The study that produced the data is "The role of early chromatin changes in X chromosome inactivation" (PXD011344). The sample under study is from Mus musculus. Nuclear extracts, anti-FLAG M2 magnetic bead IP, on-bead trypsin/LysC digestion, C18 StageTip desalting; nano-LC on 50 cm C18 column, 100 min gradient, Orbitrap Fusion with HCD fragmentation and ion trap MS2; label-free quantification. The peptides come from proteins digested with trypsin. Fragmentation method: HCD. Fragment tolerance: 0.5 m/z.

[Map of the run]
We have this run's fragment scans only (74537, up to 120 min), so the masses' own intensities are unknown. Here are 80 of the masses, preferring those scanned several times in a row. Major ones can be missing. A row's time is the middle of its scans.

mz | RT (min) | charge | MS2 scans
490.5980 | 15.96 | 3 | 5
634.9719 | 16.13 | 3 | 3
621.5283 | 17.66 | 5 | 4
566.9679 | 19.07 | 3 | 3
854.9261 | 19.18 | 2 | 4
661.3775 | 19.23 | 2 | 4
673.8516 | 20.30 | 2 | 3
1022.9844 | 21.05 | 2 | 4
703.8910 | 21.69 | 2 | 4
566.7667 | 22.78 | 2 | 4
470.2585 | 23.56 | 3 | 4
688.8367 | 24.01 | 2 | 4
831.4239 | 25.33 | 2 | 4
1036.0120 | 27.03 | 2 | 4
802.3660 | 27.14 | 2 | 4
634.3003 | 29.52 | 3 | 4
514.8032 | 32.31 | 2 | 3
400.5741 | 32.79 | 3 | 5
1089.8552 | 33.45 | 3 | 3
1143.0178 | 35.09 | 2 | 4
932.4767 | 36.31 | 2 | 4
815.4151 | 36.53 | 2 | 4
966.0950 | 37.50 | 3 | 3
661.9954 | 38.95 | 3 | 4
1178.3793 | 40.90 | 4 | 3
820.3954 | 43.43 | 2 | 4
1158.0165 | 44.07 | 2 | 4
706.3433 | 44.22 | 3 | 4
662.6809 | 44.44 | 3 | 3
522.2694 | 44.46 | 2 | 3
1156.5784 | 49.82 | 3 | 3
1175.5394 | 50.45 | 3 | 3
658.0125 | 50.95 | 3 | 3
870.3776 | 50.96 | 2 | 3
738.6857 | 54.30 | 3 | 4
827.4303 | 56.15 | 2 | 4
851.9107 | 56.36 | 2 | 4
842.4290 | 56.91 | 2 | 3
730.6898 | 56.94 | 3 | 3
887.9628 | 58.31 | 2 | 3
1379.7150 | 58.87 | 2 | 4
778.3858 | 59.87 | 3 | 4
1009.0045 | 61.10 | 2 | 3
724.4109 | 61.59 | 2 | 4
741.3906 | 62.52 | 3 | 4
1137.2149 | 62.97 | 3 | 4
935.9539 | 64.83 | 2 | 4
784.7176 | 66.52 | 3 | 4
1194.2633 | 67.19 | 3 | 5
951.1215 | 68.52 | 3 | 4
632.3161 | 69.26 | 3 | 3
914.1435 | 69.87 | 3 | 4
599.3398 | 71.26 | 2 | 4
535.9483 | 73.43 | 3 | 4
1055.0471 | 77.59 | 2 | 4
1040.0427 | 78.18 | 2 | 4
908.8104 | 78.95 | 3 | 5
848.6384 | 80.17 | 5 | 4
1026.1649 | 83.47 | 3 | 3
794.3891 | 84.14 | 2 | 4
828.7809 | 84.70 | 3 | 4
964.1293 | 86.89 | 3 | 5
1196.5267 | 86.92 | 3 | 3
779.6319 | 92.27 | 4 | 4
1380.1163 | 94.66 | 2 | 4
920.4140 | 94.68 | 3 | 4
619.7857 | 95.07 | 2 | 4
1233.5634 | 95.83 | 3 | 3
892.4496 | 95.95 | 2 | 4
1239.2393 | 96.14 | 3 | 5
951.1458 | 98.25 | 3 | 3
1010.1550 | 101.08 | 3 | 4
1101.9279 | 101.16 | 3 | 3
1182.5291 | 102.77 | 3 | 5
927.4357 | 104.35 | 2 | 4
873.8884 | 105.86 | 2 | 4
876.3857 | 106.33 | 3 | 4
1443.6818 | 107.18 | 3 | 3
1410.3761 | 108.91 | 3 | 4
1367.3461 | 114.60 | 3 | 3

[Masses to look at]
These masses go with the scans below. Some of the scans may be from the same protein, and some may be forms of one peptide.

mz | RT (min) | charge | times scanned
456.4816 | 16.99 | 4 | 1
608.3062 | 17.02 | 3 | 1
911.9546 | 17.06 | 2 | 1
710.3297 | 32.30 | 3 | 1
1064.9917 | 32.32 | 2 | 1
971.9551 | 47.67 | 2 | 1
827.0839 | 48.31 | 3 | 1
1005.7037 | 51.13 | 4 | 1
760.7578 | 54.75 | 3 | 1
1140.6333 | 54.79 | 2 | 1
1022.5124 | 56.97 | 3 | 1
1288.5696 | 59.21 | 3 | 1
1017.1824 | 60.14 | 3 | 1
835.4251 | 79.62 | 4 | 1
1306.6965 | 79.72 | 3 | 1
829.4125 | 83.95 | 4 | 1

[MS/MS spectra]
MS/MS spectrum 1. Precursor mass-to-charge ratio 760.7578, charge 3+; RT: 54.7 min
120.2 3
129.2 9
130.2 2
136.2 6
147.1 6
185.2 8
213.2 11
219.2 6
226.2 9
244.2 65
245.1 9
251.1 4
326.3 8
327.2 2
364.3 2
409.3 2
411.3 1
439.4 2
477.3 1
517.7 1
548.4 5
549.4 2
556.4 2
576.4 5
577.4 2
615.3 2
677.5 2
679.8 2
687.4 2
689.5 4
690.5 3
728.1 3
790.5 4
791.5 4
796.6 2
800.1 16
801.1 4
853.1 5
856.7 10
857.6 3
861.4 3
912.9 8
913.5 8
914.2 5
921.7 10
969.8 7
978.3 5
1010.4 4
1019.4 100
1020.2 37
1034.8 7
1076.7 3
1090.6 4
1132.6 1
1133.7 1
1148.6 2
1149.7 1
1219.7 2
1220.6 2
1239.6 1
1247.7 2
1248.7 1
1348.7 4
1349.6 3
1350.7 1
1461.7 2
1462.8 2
What each peak is: y1 147.1; y2 244.2; y6 791.5; y9 1148.6; y12 1462.8; y13(2+) 796.6; y14(2+) 853.1; y15(2+) 921.7; y16(2+) 978.3; y17(2+) 1034.8; b2 213.2; b3 326.3; b4 439.4; b5 576.4; b6 689.5; b11 1247.7; b17(2+) 1019.4; y1-H2O 129.2; y2-H2O 226.2; a2 185.2; a5 548.4; a7 790.5; immonium Y 136.2; b5 iso1 577.4; y9 iso1 1149.7; b11 iso1 1248.7
Top candidate: VLLLHLEEGKDLEYRLDPK (very strong)
Source protein: Unconventional myosin-Va (Myo5a, Q99104)

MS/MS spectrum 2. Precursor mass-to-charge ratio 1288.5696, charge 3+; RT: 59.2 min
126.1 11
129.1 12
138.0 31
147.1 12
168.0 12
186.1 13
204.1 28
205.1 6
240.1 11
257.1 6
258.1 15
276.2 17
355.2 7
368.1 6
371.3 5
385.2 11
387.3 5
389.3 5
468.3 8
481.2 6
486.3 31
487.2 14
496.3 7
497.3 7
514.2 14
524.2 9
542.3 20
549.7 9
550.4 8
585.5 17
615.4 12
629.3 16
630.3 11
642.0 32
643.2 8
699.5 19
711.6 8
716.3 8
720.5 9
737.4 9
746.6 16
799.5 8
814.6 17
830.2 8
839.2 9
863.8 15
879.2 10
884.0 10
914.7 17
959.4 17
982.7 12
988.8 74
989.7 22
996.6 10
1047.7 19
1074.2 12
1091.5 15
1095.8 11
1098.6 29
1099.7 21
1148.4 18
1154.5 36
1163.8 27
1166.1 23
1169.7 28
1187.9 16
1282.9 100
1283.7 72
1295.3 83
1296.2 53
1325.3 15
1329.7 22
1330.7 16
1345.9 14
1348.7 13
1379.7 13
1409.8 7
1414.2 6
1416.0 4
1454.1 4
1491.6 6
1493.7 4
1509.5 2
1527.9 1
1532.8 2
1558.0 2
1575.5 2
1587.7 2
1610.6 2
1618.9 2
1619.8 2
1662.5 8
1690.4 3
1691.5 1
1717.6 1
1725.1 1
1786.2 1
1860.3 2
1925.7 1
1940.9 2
What each peak is: y1 147.1; y2 276.2; y3 389.3; y4 486.3; y5 615.4; y9 1098.6; y10(2+) 585.5; y11(2+) 642.0; y12(2+) 699.5; y14(2+) 814.6; y15(2+) 879.2; y16(2+) 914.7; y24(2+) 1409.8; y31(3+) 1187.9; b5 542.3; b6 629.3; b7 716.3; b8 830.2; b9 959.4; b13(2+) 720.5; y1-H2O 129.1; y2-H2O 258.1; y3-H2O 371.3; y4-H2O 468.3; y12-H2O 1379.7; b4-H2O 387.3; a5 514.2; b5-H2O or b10(2+) 524.2; y10 or b21(2+) 1169.7; parent-H2O(3+) 1282.9; y4 iso1 487.2; y9 iso1 1099.7
Top candidate: TDSTHSSNESEYTFSSEFAETEDIAPRTEEPIEK (very strong)
Source protein: Unconventional myosin-Va (Myo5a, Q99104)

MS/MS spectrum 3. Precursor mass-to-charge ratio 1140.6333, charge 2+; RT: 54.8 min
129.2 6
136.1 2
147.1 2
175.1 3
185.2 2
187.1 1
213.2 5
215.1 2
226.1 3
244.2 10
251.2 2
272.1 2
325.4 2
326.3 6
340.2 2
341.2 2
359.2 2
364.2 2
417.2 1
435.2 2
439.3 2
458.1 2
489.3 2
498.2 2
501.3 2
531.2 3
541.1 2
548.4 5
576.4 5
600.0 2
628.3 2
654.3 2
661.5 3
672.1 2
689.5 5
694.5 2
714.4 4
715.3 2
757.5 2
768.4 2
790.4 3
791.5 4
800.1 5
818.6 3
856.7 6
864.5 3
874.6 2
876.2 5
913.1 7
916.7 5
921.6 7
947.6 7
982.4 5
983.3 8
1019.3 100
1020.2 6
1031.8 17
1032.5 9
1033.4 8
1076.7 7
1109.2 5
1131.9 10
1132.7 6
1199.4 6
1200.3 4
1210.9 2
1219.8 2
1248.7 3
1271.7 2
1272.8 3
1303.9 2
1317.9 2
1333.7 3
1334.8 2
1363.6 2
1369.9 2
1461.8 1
The same neutral mass as scan 1, at another charge and at about the same time. Recurring here: that scan's b4, b5, b6, b17(2+), y1, y2, y6 and y15(2+).
What each peak is: y1 147.1; y2 244.2; y3 359.2; y5 628.3; y6 791.5; y11 1333.7; y15(2+) 921.6; b2 213.2; b3 326.3; b4 439.3; b5 576.4; b6 689.5; b7 818.6; b8 947.6; b10 1132.7; b17(2+) 1019.3; y1-H2O 129.2; y2-H2O 226.1; a5 548.4; a6 661.5; a11 1219.8; parent-H2O(2+) 1131.9; immonium Y 136.1; y11 iso1 1334.8
Top candidate: VLLLHLEEGKDLEYRLDPK (very strong)
Source protein: Unconventional myosin-Va (Myo5a, Q99104)

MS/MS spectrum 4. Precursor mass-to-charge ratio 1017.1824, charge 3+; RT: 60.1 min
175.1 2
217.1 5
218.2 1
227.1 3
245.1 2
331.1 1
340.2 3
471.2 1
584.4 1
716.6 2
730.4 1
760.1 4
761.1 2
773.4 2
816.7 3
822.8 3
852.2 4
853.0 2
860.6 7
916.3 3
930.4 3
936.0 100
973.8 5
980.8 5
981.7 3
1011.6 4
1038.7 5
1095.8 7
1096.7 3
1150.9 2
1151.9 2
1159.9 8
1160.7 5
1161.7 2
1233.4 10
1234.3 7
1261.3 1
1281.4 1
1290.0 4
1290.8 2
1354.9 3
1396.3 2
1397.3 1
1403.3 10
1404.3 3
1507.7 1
What each peak is: y1 175.1; y15(2+) 760.1; y17(2+) 852.2; y18(2+) 916.3; y19(2+) 980.8; y21(2+) 1095.8; y22(2+) 1159.9; y22(3+) 773.4; y24(2+) 1290.0; b2 245.1; b4 471.2; b5 584.4; b2-H2O 227.1; a2 217.1; y23(2+) or y12 1233.4
Top candidate: MLPELFQDDEKAISPTSATSSGRTPLTR with an M+1 precursor (weak); or MLPELFQ(deam)DDEKAISPTSATSSGRTPLTR (very weak)
Either deamidation, or the instrument picked a heavier isotope.
Source protein: Unconventional myosin-Va (Myo5a, Q99104), if the peptide is right

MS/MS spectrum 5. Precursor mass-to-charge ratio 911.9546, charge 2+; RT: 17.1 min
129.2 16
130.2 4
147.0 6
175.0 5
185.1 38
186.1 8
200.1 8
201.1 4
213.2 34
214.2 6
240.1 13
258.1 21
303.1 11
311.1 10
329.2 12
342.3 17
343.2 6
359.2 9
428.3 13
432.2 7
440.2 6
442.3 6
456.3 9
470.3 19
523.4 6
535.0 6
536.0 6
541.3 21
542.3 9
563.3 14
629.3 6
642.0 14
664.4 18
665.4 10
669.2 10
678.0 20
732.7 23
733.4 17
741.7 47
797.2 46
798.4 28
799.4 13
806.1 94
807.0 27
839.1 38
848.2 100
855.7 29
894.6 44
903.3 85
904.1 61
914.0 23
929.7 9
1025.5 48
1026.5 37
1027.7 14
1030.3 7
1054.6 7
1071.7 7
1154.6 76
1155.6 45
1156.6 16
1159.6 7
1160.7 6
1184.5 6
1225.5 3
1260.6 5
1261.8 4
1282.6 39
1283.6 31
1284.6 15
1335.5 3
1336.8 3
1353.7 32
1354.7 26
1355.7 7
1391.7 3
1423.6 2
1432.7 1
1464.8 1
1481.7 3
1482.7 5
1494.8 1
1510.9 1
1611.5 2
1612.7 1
What each peak is: y1 147.0; y2 303.1; y3 432.2; y4 563.3; y5 664.4; y7 894.6; y8 1025.5; y9 1154.6; y10 1282.6; y10(2+) 642.0; y11 1353.7; y12 1481.7; y12(2+) 741.7; y13(2+) 806.1; y14(2+) 855.7; b2 213.2; b3 342.3; b4 470.3; b5 541.3; b10 1159.6; b11 1260.6; b12 1391.7; b14(2+) 839.1; y1-H2O 129.2; y11-H2O 1335.5; y11-NH3 1336.8; b5-H2O 523.4; a2 185.1; a4 442.3; parent-H2O(2+) 903.3; b5 iso1 542.3; y5 iso1 665.4; y8 iso1 1026.5; y9 iso1 1155.6; b10 iso1 1160.7; b11 iso1 1261.8; y10 iso1 1283.6; y11 iso1 1354.7
Top candidate: IVEQAKEMTETMERK (very strong)
Source protein: Unconventional myosin-Va (Myo5a, Q99104)

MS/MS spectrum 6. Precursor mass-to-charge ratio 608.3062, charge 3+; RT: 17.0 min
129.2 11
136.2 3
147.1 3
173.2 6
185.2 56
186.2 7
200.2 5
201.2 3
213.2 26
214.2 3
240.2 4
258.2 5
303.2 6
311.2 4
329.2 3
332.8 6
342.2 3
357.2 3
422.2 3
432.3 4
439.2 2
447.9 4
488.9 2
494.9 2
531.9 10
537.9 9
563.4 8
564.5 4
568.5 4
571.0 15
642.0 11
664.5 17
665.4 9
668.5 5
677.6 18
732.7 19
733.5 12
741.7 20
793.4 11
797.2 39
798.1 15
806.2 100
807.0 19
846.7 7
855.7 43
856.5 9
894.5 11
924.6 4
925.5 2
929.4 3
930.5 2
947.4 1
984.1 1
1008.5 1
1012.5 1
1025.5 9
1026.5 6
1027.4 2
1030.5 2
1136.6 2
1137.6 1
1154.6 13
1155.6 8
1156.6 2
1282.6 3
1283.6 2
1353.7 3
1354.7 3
Same neutral mass as scan 5, at another charge and at about the same time. Recurring here: that scan's y8, y9, y10, y10(2+), y11, y12(2+), y13(2+) and y14(2+).
What each peak is: y1 147.1; y2 303.2; y3 432.3; y4 563.4; y5 664.5; y5(2+) 332.8; y6 793.4; y7 894.5; y7(2+) 447.9; y8 1025.5; y9 1154.6; y10 1282.6; y10(2+) 642.0; y11 1353.7; y11(2+) 677.6; y12(2+) 741.7; y13(2+) 806.2; y13(3+) 537.9; y14(2+) 855.7; y14(3+) 571.0; b2 213.2; b3 342.2; b8 929.4; b9 1030.5; y1-H2O 129.2; y11-H2O(2+) 668.5; y13-H2O(2+) 797.2; a2 185.2; y12-H2O(2+) or y12-NH3(2+) 732.7; y5 iso1 665.4; b8 iso1 930.5; y8 iso1 1026.5; y9 iso1 1155.6; y10 iso1 1283.6; y11 iso1 1354.7
Top candidate: IVEQAKEMTETMERK (very strong)
Source protein: Unconventional myosin-Va (Myo5a, Q99104)

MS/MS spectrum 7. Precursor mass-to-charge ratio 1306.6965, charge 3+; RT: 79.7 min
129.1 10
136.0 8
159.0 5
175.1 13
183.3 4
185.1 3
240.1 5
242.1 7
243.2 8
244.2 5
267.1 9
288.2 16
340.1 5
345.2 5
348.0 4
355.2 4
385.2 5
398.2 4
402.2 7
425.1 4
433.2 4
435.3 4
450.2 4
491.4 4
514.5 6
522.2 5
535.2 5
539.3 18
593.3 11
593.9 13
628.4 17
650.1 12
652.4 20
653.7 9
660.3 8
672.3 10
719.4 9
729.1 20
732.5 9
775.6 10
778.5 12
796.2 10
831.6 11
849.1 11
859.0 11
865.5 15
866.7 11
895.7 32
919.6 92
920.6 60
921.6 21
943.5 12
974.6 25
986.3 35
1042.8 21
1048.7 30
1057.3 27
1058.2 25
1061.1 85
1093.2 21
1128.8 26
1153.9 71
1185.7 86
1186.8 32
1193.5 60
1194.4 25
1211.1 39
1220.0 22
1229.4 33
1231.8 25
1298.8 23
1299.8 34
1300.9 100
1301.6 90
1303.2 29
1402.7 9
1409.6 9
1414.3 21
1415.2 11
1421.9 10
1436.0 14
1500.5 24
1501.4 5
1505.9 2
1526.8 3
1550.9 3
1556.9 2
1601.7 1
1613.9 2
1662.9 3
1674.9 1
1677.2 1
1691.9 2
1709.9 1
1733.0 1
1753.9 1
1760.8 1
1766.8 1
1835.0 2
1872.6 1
What each peak is: none
Top candidate: unidentified

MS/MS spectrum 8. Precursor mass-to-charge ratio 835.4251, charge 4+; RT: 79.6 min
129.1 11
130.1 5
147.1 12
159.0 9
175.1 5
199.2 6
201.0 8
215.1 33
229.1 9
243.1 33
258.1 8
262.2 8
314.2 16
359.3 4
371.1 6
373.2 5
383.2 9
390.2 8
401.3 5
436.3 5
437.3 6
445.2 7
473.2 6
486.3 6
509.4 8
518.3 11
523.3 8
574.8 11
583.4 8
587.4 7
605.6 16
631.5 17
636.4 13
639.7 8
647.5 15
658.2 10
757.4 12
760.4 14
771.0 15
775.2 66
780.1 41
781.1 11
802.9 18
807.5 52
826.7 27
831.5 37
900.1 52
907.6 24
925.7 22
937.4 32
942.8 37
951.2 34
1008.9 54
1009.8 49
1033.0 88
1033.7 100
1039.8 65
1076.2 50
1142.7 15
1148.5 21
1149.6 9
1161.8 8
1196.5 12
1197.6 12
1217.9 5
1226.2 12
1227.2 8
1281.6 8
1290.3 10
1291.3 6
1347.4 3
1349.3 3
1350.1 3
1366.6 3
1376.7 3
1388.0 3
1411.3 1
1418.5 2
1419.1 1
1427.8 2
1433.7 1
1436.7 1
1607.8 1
What each peak is: y1 147.1; y2 262.2; y3 390.2; y4 518.3; y5 647.5; y6 760.4; y8(2+) 509.4; y9 1148.5; y9(2+) 574.8; y10(2+) 631.5; y11 1376.7; y22(2+) 1349.3; y22(3+) 900.1; y23(3+) 942.8; y26(3+) 1033.0; y27(3+) 1076.2; b2 243.1; b3 314.2; b4 401.3; b4(2+) 201.0; b11(2+) 639.7; b16(2+) 925.7; b18(2+) 1039.8; b20(2+) 1161.8; b21(2+) 1226.2; b22(2+) 1290.3; y1-H2O 129.1; b4-H2O 383.2; a2 215.1; a5 486.3; y9 iso1 1149.6
Top candidate: IEASLQHEITRLTNENLDLMEQLEKQDK (very strong)
Source protein: a variant or close relative of Unconventional myosin-Va (Myo5a, Q99104)

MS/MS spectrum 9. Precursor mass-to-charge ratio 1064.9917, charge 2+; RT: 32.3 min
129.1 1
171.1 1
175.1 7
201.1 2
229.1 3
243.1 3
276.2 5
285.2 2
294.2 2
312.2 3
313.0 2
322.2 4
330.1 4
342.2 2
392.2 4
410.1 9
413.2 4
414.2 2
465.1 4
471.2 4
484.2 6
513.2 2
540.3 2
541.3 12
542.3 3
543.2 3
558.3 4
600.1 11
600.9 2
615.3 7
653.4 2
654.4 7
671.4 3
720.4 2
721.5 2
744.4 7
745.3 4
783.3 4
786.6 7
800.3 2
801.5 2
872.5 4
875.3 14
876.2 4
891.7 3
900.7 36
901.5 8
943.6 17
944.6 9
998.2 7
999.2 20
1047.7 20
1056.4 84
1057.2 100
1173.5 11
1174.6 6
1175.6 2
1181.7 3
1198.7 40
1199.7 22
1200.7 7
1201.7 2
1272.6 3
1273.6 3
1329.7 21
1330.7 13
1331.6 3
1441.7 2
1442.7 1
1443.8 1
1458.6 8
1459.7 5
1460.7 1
What each peak is: y1 175.1; y2 276.2; y3 413.2; y4 484.2; y5 615.3; y6 744.4; y7 872.5; y8 943.6; y10 1173.5; y11 1272.6; y12 1329.7; y13 1458.6; y14(2+) 786.6; y16(2+) 900.7; b3 243.1; b4 330.1; b6 558.3; b7 671.4; b8 800.3; y13-NH3 1441.7; b4-H2O 312.2; b5-NH3 410.1; b6-H2O 540.3; b6-NH3 541.3; b7-H2O 653.4; b7-NH3 654.4; b8-NH3 783.3; parent-H2O(2+) 1056.4; b6-NH3 iso1 542.3; y6 iso1 745.3; y8 iso1 944.6; y10 iso1 1174.6; y11 iso1 1273.6; y12 iso1 1330.7; y13-NH3 iso1 1442.7; y13 iso1 1459.7
Top candidate: QGGSPMIEGVDDAKEMAHTR (very strong)
Source protein: Unconventional myosin-Va (Myo5a, Q99104)

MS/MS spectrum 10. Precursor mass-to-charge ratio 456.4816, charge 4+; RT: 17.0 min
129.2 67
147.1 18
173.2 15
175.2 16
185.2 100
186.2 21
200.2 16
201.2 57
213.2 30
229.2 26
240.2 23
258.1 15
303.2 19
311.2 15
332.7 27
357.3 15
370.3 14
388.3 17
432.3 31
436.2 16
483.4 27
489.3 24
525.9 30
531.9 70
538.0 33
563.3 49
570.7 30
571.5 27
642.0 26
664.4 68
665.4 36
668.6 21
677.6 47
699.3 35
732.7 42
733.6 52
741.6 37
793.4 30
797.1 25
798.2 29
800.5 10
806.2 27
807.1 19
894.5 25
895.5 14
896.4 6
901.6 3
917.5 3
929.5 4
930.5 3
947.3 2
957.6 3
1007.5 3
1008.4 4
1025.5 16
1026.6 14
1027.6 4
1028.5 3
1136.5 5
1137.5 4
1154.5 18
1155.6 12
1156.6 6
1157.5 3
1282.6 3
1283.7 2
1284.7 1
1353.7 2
The same neutral mass as scan 6, in a different charge state and at about the same time. Shared peaks include that scan's y10, y10(2+), y11, y11(2+), y12(2+), y13(2+), y13(3+) and y14(3+).
What each peak is: y1 147.1; y2 303.2; y3 432.3; y4 563.3; y5 664.4; y5(2+) 332.7; y6 793.4; y7 894.5; y8 1025.5; y9 1154.5; y10 1282.6; y10(2+) 642.0; y11 1353.7; y11(2+) 677.6; y12(2+) 741.6; y13(2+) 806.2; y13(3+) 538.0; y14(3+) 570.7; b2 213.2; b8 929.5; y1-H2O 129.2; y8-H2O 1007.5; y8-NH3 1008.4; y9-H2O 1136.5; y11-H2O(2+) 668.6; y13-H2O(2+) 797.1; a2 185.2; a8 901.6; y5 iso1 665.4; y7 iso1 895.5; b8 iso1 930.5; y9 iso1 1155.6; y10 iso1 1283.7
Top candidate: IVEQAKEMTETMERK (very strong)
Source protein: Unconventional myosin-Va (Myo5a, Q99104)

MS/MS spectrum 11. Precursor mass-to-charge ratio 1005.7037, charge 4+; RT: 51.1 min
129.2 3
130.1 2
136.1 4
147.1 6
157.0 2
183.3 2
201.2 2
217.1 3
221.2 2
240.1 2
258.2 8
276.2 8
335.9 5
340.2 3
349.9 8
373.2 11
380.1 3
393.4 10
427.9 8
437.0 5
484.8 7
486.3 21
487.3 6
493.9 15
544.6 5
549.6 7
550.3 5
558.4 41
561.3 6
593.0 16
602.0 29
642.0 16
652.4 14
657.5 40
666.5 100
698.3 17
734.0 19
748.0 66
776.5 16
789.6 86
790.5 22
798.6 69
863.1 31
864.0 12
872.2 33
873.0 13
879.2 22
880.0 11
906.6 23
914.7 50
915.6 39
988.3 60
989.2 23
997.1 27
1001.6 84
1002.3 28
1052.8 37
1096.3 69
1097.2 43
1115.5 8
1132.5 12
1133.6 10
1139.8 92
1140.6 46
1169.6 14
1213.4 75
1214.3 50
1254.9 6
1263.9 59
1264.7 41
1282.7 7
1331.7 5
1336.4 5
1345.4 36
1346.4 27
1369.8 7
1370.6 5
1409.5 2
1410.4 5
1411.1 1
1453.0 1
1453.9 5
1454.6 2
Relative to scan 2, this peptide measures about 156.10 Da heavier. Shared peaks include scan 2's y1, y2, y4, y11(2+), y15(2+), y16(2+) and y24(2+). Shifted by that mass: scan 2's b5 to 698.3 (b6 here), b9 to 1115.5 (b10 here).
What each peak is: y1 147.1; y2 276.2; y4 486.3; y8 1001.6; y10 1169.6; y11 1282.7; y11(2+) 642.0; y15(2+) 879.2; y16(2+) 914.7; y17(2+) 988.3; y18(2+) 1052.8; y19(2+) 1096.3; y20(2+) 1139.8; y21(2+) 1213.4; y22(2+) 1263.9; y23(2+) 1345.4; y24(2+) 1409.5; b2 258.2; b3 373.2; b5 561.3; b6 698.3; b6(2+) 349.9; b7(2+) 393.4; b8(2+) 437.0; b9(2+) 493.9; b10 1115.5; b10(2+) 558.4; b11(2+) 602.0; b12 1331.7; b12(2+) 666.5; b13(2+) 748.0; b20(2+) 1132.5; b24(2+) 1369.8; b2-H2O 240.1; b14(2+) or b21(3+) 798.6; b15(2+) or b8 872.2; immonium Y 136.1; y4 iso1 487.3
Top candidate: RTDSTHSSNESEYTFSSEFAETEDIAPRTEEPIEK (very strong)
Source protein: Unconventional myosin-Va (Myo5a, Q99104)

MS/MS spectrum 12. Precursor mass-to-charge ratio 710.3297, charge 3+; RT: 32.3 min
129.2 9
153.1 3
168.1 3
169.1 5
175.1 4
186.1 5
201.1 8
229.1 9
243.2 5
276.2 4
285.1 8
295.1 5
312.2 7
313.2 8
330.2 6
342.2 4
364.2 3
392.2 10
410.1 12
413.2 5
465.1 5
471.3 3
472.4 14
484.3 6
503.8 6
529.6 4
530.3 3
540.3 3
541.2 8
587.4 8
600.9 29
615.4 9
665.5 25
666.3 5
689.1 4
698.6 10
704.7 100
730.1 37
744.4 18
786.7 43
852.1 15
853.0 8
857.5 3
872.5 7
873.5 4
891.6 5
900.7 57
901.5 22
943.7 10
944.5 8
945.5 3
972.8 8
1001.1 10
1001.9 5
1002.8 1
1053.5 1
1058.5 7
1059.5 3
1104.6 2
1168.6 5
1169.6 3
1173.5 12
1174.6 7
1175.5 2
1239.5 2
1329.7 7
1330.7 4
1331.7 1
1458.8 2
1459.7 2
Same neutral mass as scan 9, in a different charge state and at about the same time. Recurring here: that scan's y6, y7, y8, y10, y12, y13, y14(2+) and y16(2+).
What each peak is: y1 175.1; y2 276.2; y3 413.2; y4 484.3; y5 615.4; y6 744.4; y7 872.5; y8 943.7; y8(2+) 472.4; y9 1058.5; y10 1173.5; y10(2+) 587.4; y10(3+) 392.2; y12 1329.7; y12(2+) 665.5; y13 1458.8; y13(2+) 730.1; y14(2+) 786.7; y15(2+) 852.1; y16(2+) 900.7; y16(3+) 600.9; y18(2+) 972.8; y19(2+) 1001.1; b2 186.1; b3 243.2; b4 330.2; b9 857.5; y16-H2O(2+) 891.6; b2-H2O 168.1; b2-NH3 169.1; b4-H2O 312.2; b4-NH3 313.2; b5-NH3 410.1; b6-H2O 540.3; b6-NH3 541.2; b11-H2O 1053.5; b12-H2O 1168.6; b13-H2O 1239.5; parent-H2O(3+) 704.7; y7 iso1 873.5; y9 iso1 1059.5; y10 iso1 1174.6; y12 iso1 1330.7; y13 iso1 1459.7
Top candidate: QGGSPMIEGVDDAKEMAHTR (very strong)
Source protein: Unconventional myosin-Va (Myo5a, Q99104)

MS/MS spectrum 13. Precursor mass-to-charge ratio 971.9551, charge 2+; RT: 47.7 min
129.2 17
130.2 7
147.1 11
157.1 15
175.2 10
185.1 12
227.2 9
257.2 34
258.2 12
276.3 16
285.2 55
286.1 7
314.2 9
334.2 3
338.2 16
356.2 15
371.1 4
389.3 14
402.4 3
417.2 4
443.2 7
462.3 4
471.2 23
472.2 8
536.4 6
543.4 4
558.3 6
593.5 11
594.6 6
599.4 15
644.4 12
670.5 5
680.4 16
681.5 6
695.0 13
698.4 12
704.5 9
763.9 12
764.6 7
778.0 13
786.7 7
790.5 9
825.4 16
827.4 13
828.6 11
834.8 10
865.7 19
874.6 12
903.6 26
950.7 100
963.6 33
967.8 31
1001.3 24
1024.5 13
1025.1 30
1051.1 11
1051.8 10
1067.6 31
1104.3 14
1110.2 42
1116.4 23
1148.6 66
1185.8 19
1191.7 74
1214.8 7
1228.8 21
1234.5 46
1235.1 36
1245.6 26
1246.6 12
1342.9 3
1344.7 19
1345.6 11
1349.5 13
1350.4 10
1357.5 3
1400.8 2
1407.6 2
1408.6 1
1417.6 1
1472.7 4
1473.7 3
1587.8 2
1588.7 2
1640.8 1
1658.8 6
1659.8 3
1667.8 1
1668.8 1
What each peak is: y1 147.1; y2 276.3; y3 389.3; y4 536.4; y5 593.5; y7 825.4; y9 1116.4; y10 1245.6; y11 1344.7; y12 1472.7; y13 1587.8; y14 1658.8; y15(2+) 903.6; b2 285.2; b3 356.2; b4 471.2; b5 599.4; b6 698.4; b7 827.4; b12 1407.6; b13(2+) 778.0; b14 1667.8; y1-H2O 129.2; y14-H2O 1640.8; b3-H2O 338.2; b6-H2O 680.4; a2 257.2; a4 443.2; a6 670.5; b12(2+) or y6-H2O 704.5; b4 iso1 472.2; y10 iso1 1246.6; y11 iso1 1345.6; b12 iso1 1408.6; y12 iso1 1473.7; y13 iso1 1588.7; y14 iso1 1659.8
Top candidate: HFADKVEYQCEGFLEK (very strong)
Source protein: Unconventional myosin-Va (Myo5a, Q99104)

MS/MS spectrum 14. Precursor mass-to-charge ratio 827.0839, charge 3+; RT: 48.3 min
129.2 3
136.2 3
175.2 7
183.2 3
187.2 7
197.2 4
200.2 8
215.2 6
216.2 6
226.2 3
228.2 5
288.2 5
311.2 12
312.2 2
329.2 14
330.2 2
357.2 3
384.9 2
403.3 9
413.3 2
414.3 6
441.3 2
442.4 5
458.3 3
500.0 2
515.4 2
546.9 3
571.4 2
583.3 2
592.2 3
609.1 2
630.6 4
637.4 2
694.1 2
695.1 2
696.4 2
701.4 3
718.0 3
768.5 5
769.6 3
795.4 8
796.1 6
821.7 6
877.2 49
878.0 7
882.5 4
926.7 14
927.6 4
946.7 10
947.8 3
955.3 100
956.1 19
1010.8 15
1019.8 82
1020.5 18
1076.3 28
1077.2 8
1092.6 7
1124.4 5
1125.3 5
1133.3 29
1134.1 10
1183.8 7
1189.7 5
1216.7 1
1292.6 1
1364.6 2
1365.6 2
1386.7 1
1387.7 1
What each peak is: y1 175.2; y3 403.3; y8(2+) 515.4; y10(2+) 630.6; y11(2+) 695.1; y13(2+) 795.4; y14(2+) 877.2; y15(2+) 926.7; y16(2+) 955.3; y17(2+) 1019.8; y18(2+) 1076.3; y19(2+) 1133.3; y20(2+) 1183.8; b2 215.2; b3 329.2; b4 442.4; b5 571.4; y17-H2O(2+) 1010.8; b2-H2O 197.2; b3-H2O 311.2; a2 187.2; immonium Y 136.2
Top candidate: LTNLEGVYNSETEKLRNDVER (very strong)
Source protein: Unconventional myosin-Va (Myo5a, Q99104)

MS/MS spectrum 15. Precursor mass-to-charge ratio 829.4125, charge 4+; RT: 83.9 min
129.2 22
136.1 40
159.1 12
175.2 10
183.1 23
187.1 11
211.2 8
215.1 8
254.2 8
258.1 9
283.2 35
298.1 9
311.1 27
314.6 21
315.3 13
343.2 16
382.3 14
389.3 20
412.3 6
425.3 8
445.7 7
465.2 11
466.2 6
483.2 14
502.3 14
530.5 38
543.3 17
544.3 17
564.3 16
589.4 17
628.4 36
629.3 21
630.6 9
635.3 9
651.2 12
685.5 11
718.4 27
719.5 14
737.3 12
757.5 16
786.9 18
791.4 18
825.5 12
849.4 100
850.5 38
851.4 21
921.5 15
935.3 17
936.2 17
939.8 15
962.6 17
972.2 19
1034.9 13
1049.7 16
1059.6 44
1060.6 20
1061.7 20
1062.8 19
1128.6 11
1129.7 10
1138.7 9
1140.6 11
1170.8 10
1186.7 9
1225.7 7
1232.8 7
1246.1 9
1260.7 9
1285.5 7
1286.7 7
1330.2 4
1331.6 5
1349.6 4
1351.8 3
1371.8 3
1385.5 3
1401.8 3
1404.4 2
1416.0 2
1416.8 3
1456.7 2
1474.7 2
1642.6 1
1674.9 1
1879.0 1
What each peak is: y4 389.3; y5 502.3; y6 589.4; y7 718.4; y8 849.4; y8(2+) 425.3; y9 962.6; y10 1059.6; y10(2+) 530.5; y12 1260.7; y13 1331.6; b2 311.1; b3 382.3; b4 483.2; b13 1285.5; b15(2+) 757.5; b16 1642.6; b18(2+) 935.3; y1-H2O 129.2; y3-NH3 315.3; b4-H2O 465.2; b5-H2O 564.3; a2 283.2; immonium Y 136.1; y7 iso1 719.5; y8 iso1 850.5; y10 iso1 1060.6
Top candidate: YFATVSGSASEANVEEKVLASNPIMESIGNAK with an M+1 precursor (strong)
Source protein: Unconventional myosin-Va (Myo5a, Q99104)

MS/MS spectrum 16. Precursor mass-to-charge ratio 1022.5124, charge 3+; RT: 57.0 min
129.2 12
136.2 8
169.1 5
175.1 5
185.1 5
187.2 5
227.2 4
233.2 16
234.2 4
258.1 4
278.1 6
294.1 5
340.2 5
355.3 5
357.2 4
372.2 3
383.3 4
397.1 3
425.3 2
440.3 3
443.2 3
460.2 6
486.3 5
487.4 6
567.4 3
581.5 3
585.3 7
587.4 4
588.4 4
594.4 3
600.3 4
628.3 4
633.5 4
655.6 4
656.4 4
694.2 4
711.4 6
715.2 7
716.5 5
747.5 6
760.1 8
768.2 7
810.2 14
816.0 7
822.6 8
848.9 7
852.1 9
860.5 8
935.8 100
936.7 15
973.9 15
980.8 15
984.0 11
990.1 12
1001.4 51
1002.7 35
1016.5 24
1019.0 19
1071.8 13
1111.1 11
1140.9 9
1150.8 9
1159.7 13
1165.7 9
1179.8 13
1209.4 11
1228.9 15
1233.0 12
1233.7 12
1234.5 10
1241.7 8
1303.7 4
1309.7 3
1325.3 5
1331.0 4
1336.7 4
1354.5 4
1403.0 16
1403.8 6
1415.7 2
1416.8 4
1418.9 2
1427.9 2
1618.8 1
What each peak is: y1 175.1; y4 486.3; y5 587.4; y12 1233.7; y14(2+) 716.5; y15(2+) 760.1; y17(2+) 852.1; y19(2+) 980.8; y22(2+) 1159.7; y23(2+) 1233.0; y23(3+) 822.6; y25(2+) 1354.5; y26(2+) 1403.0; y26(3+) 935.8; b4 487.4; b5 600.3; b6 747.5; y2-H2O 258.1; y22-H2O(2+) 1150.8; b3-H2O 340.2; b12-H2O 1415.7; a2 233.2; parent-H2O(3+) 1016.5
Top candidate: M(ox)LPELFQDDEKAISPTSATSSGRTPLTR with an M+1 precursor (very strong)
Source protein: Unconventional myosin-Va (Myo5a, Q99104)

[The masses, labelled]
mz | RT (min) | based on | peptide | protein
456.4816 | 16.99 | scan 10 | IVEQAKEMTETMERK | Myo5a
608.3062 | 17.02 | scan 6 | IVEQAKEMTETMERK | Myo5a
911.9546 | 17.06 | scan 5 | IVEQAKEMTETMERK | Myo5a
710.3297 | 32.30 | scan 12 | QGGSPMIEGVDDAKEMAHTR | Myo5a
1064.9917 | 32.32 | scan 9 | QGGSPMIEGVDDAKEMAHTR | Myo5a
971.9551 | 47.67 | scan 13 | HFADKVEYQCEGFLEK | Myo5a
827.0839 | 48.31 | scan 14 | LTNLEGVYNSETEKLRNDVER | Myo5a
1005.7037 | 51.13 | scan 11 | RTDSTHSSNESEYTFSSEFAETEDIAPRTEEPIEK | Myo5a
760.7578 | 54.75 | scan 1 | VLLLHLEEGKDLEYRLDPK | Myo5a
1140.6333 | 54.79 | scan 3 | VLLLHLEEGKDLEYRLDPK | Myo5a
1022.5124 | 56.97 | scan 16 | M(ox)LPELFQDDEKAISPTSATSSGRTPLTR with an M+1 precursor | Myo5a
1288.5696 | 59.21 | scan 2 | TDSTHSSNESEYTFSSEFAETEDIAPRTEEPIEK | Myo5a
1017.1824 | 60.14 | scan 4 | MLPELFQDDEKAISPTSATSSGRTPLTR with an M+1 precursor (uncertain) | Myo5a, if the peptide is right
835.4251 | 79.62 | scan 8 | IEASLQHEITRLTNENLDLMEQLEKQDK | a variant or close relative of Myo5a
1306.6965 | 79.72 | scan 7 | unknown | -
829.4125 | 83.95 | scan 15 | YFATVSGSASEANVEEKVLASNPIMESIGNAK with an M+1 precursor | Myo5a

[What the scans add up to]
- Scans 1, 2, 3, 5, 6, 8, 9, 10, 11, 12, 13, 14, 15 and 16: 10 peptides of Unconventional myosin-Va (Myo5a, Q99104) or of its close relatives. Scan 4 may belong here too.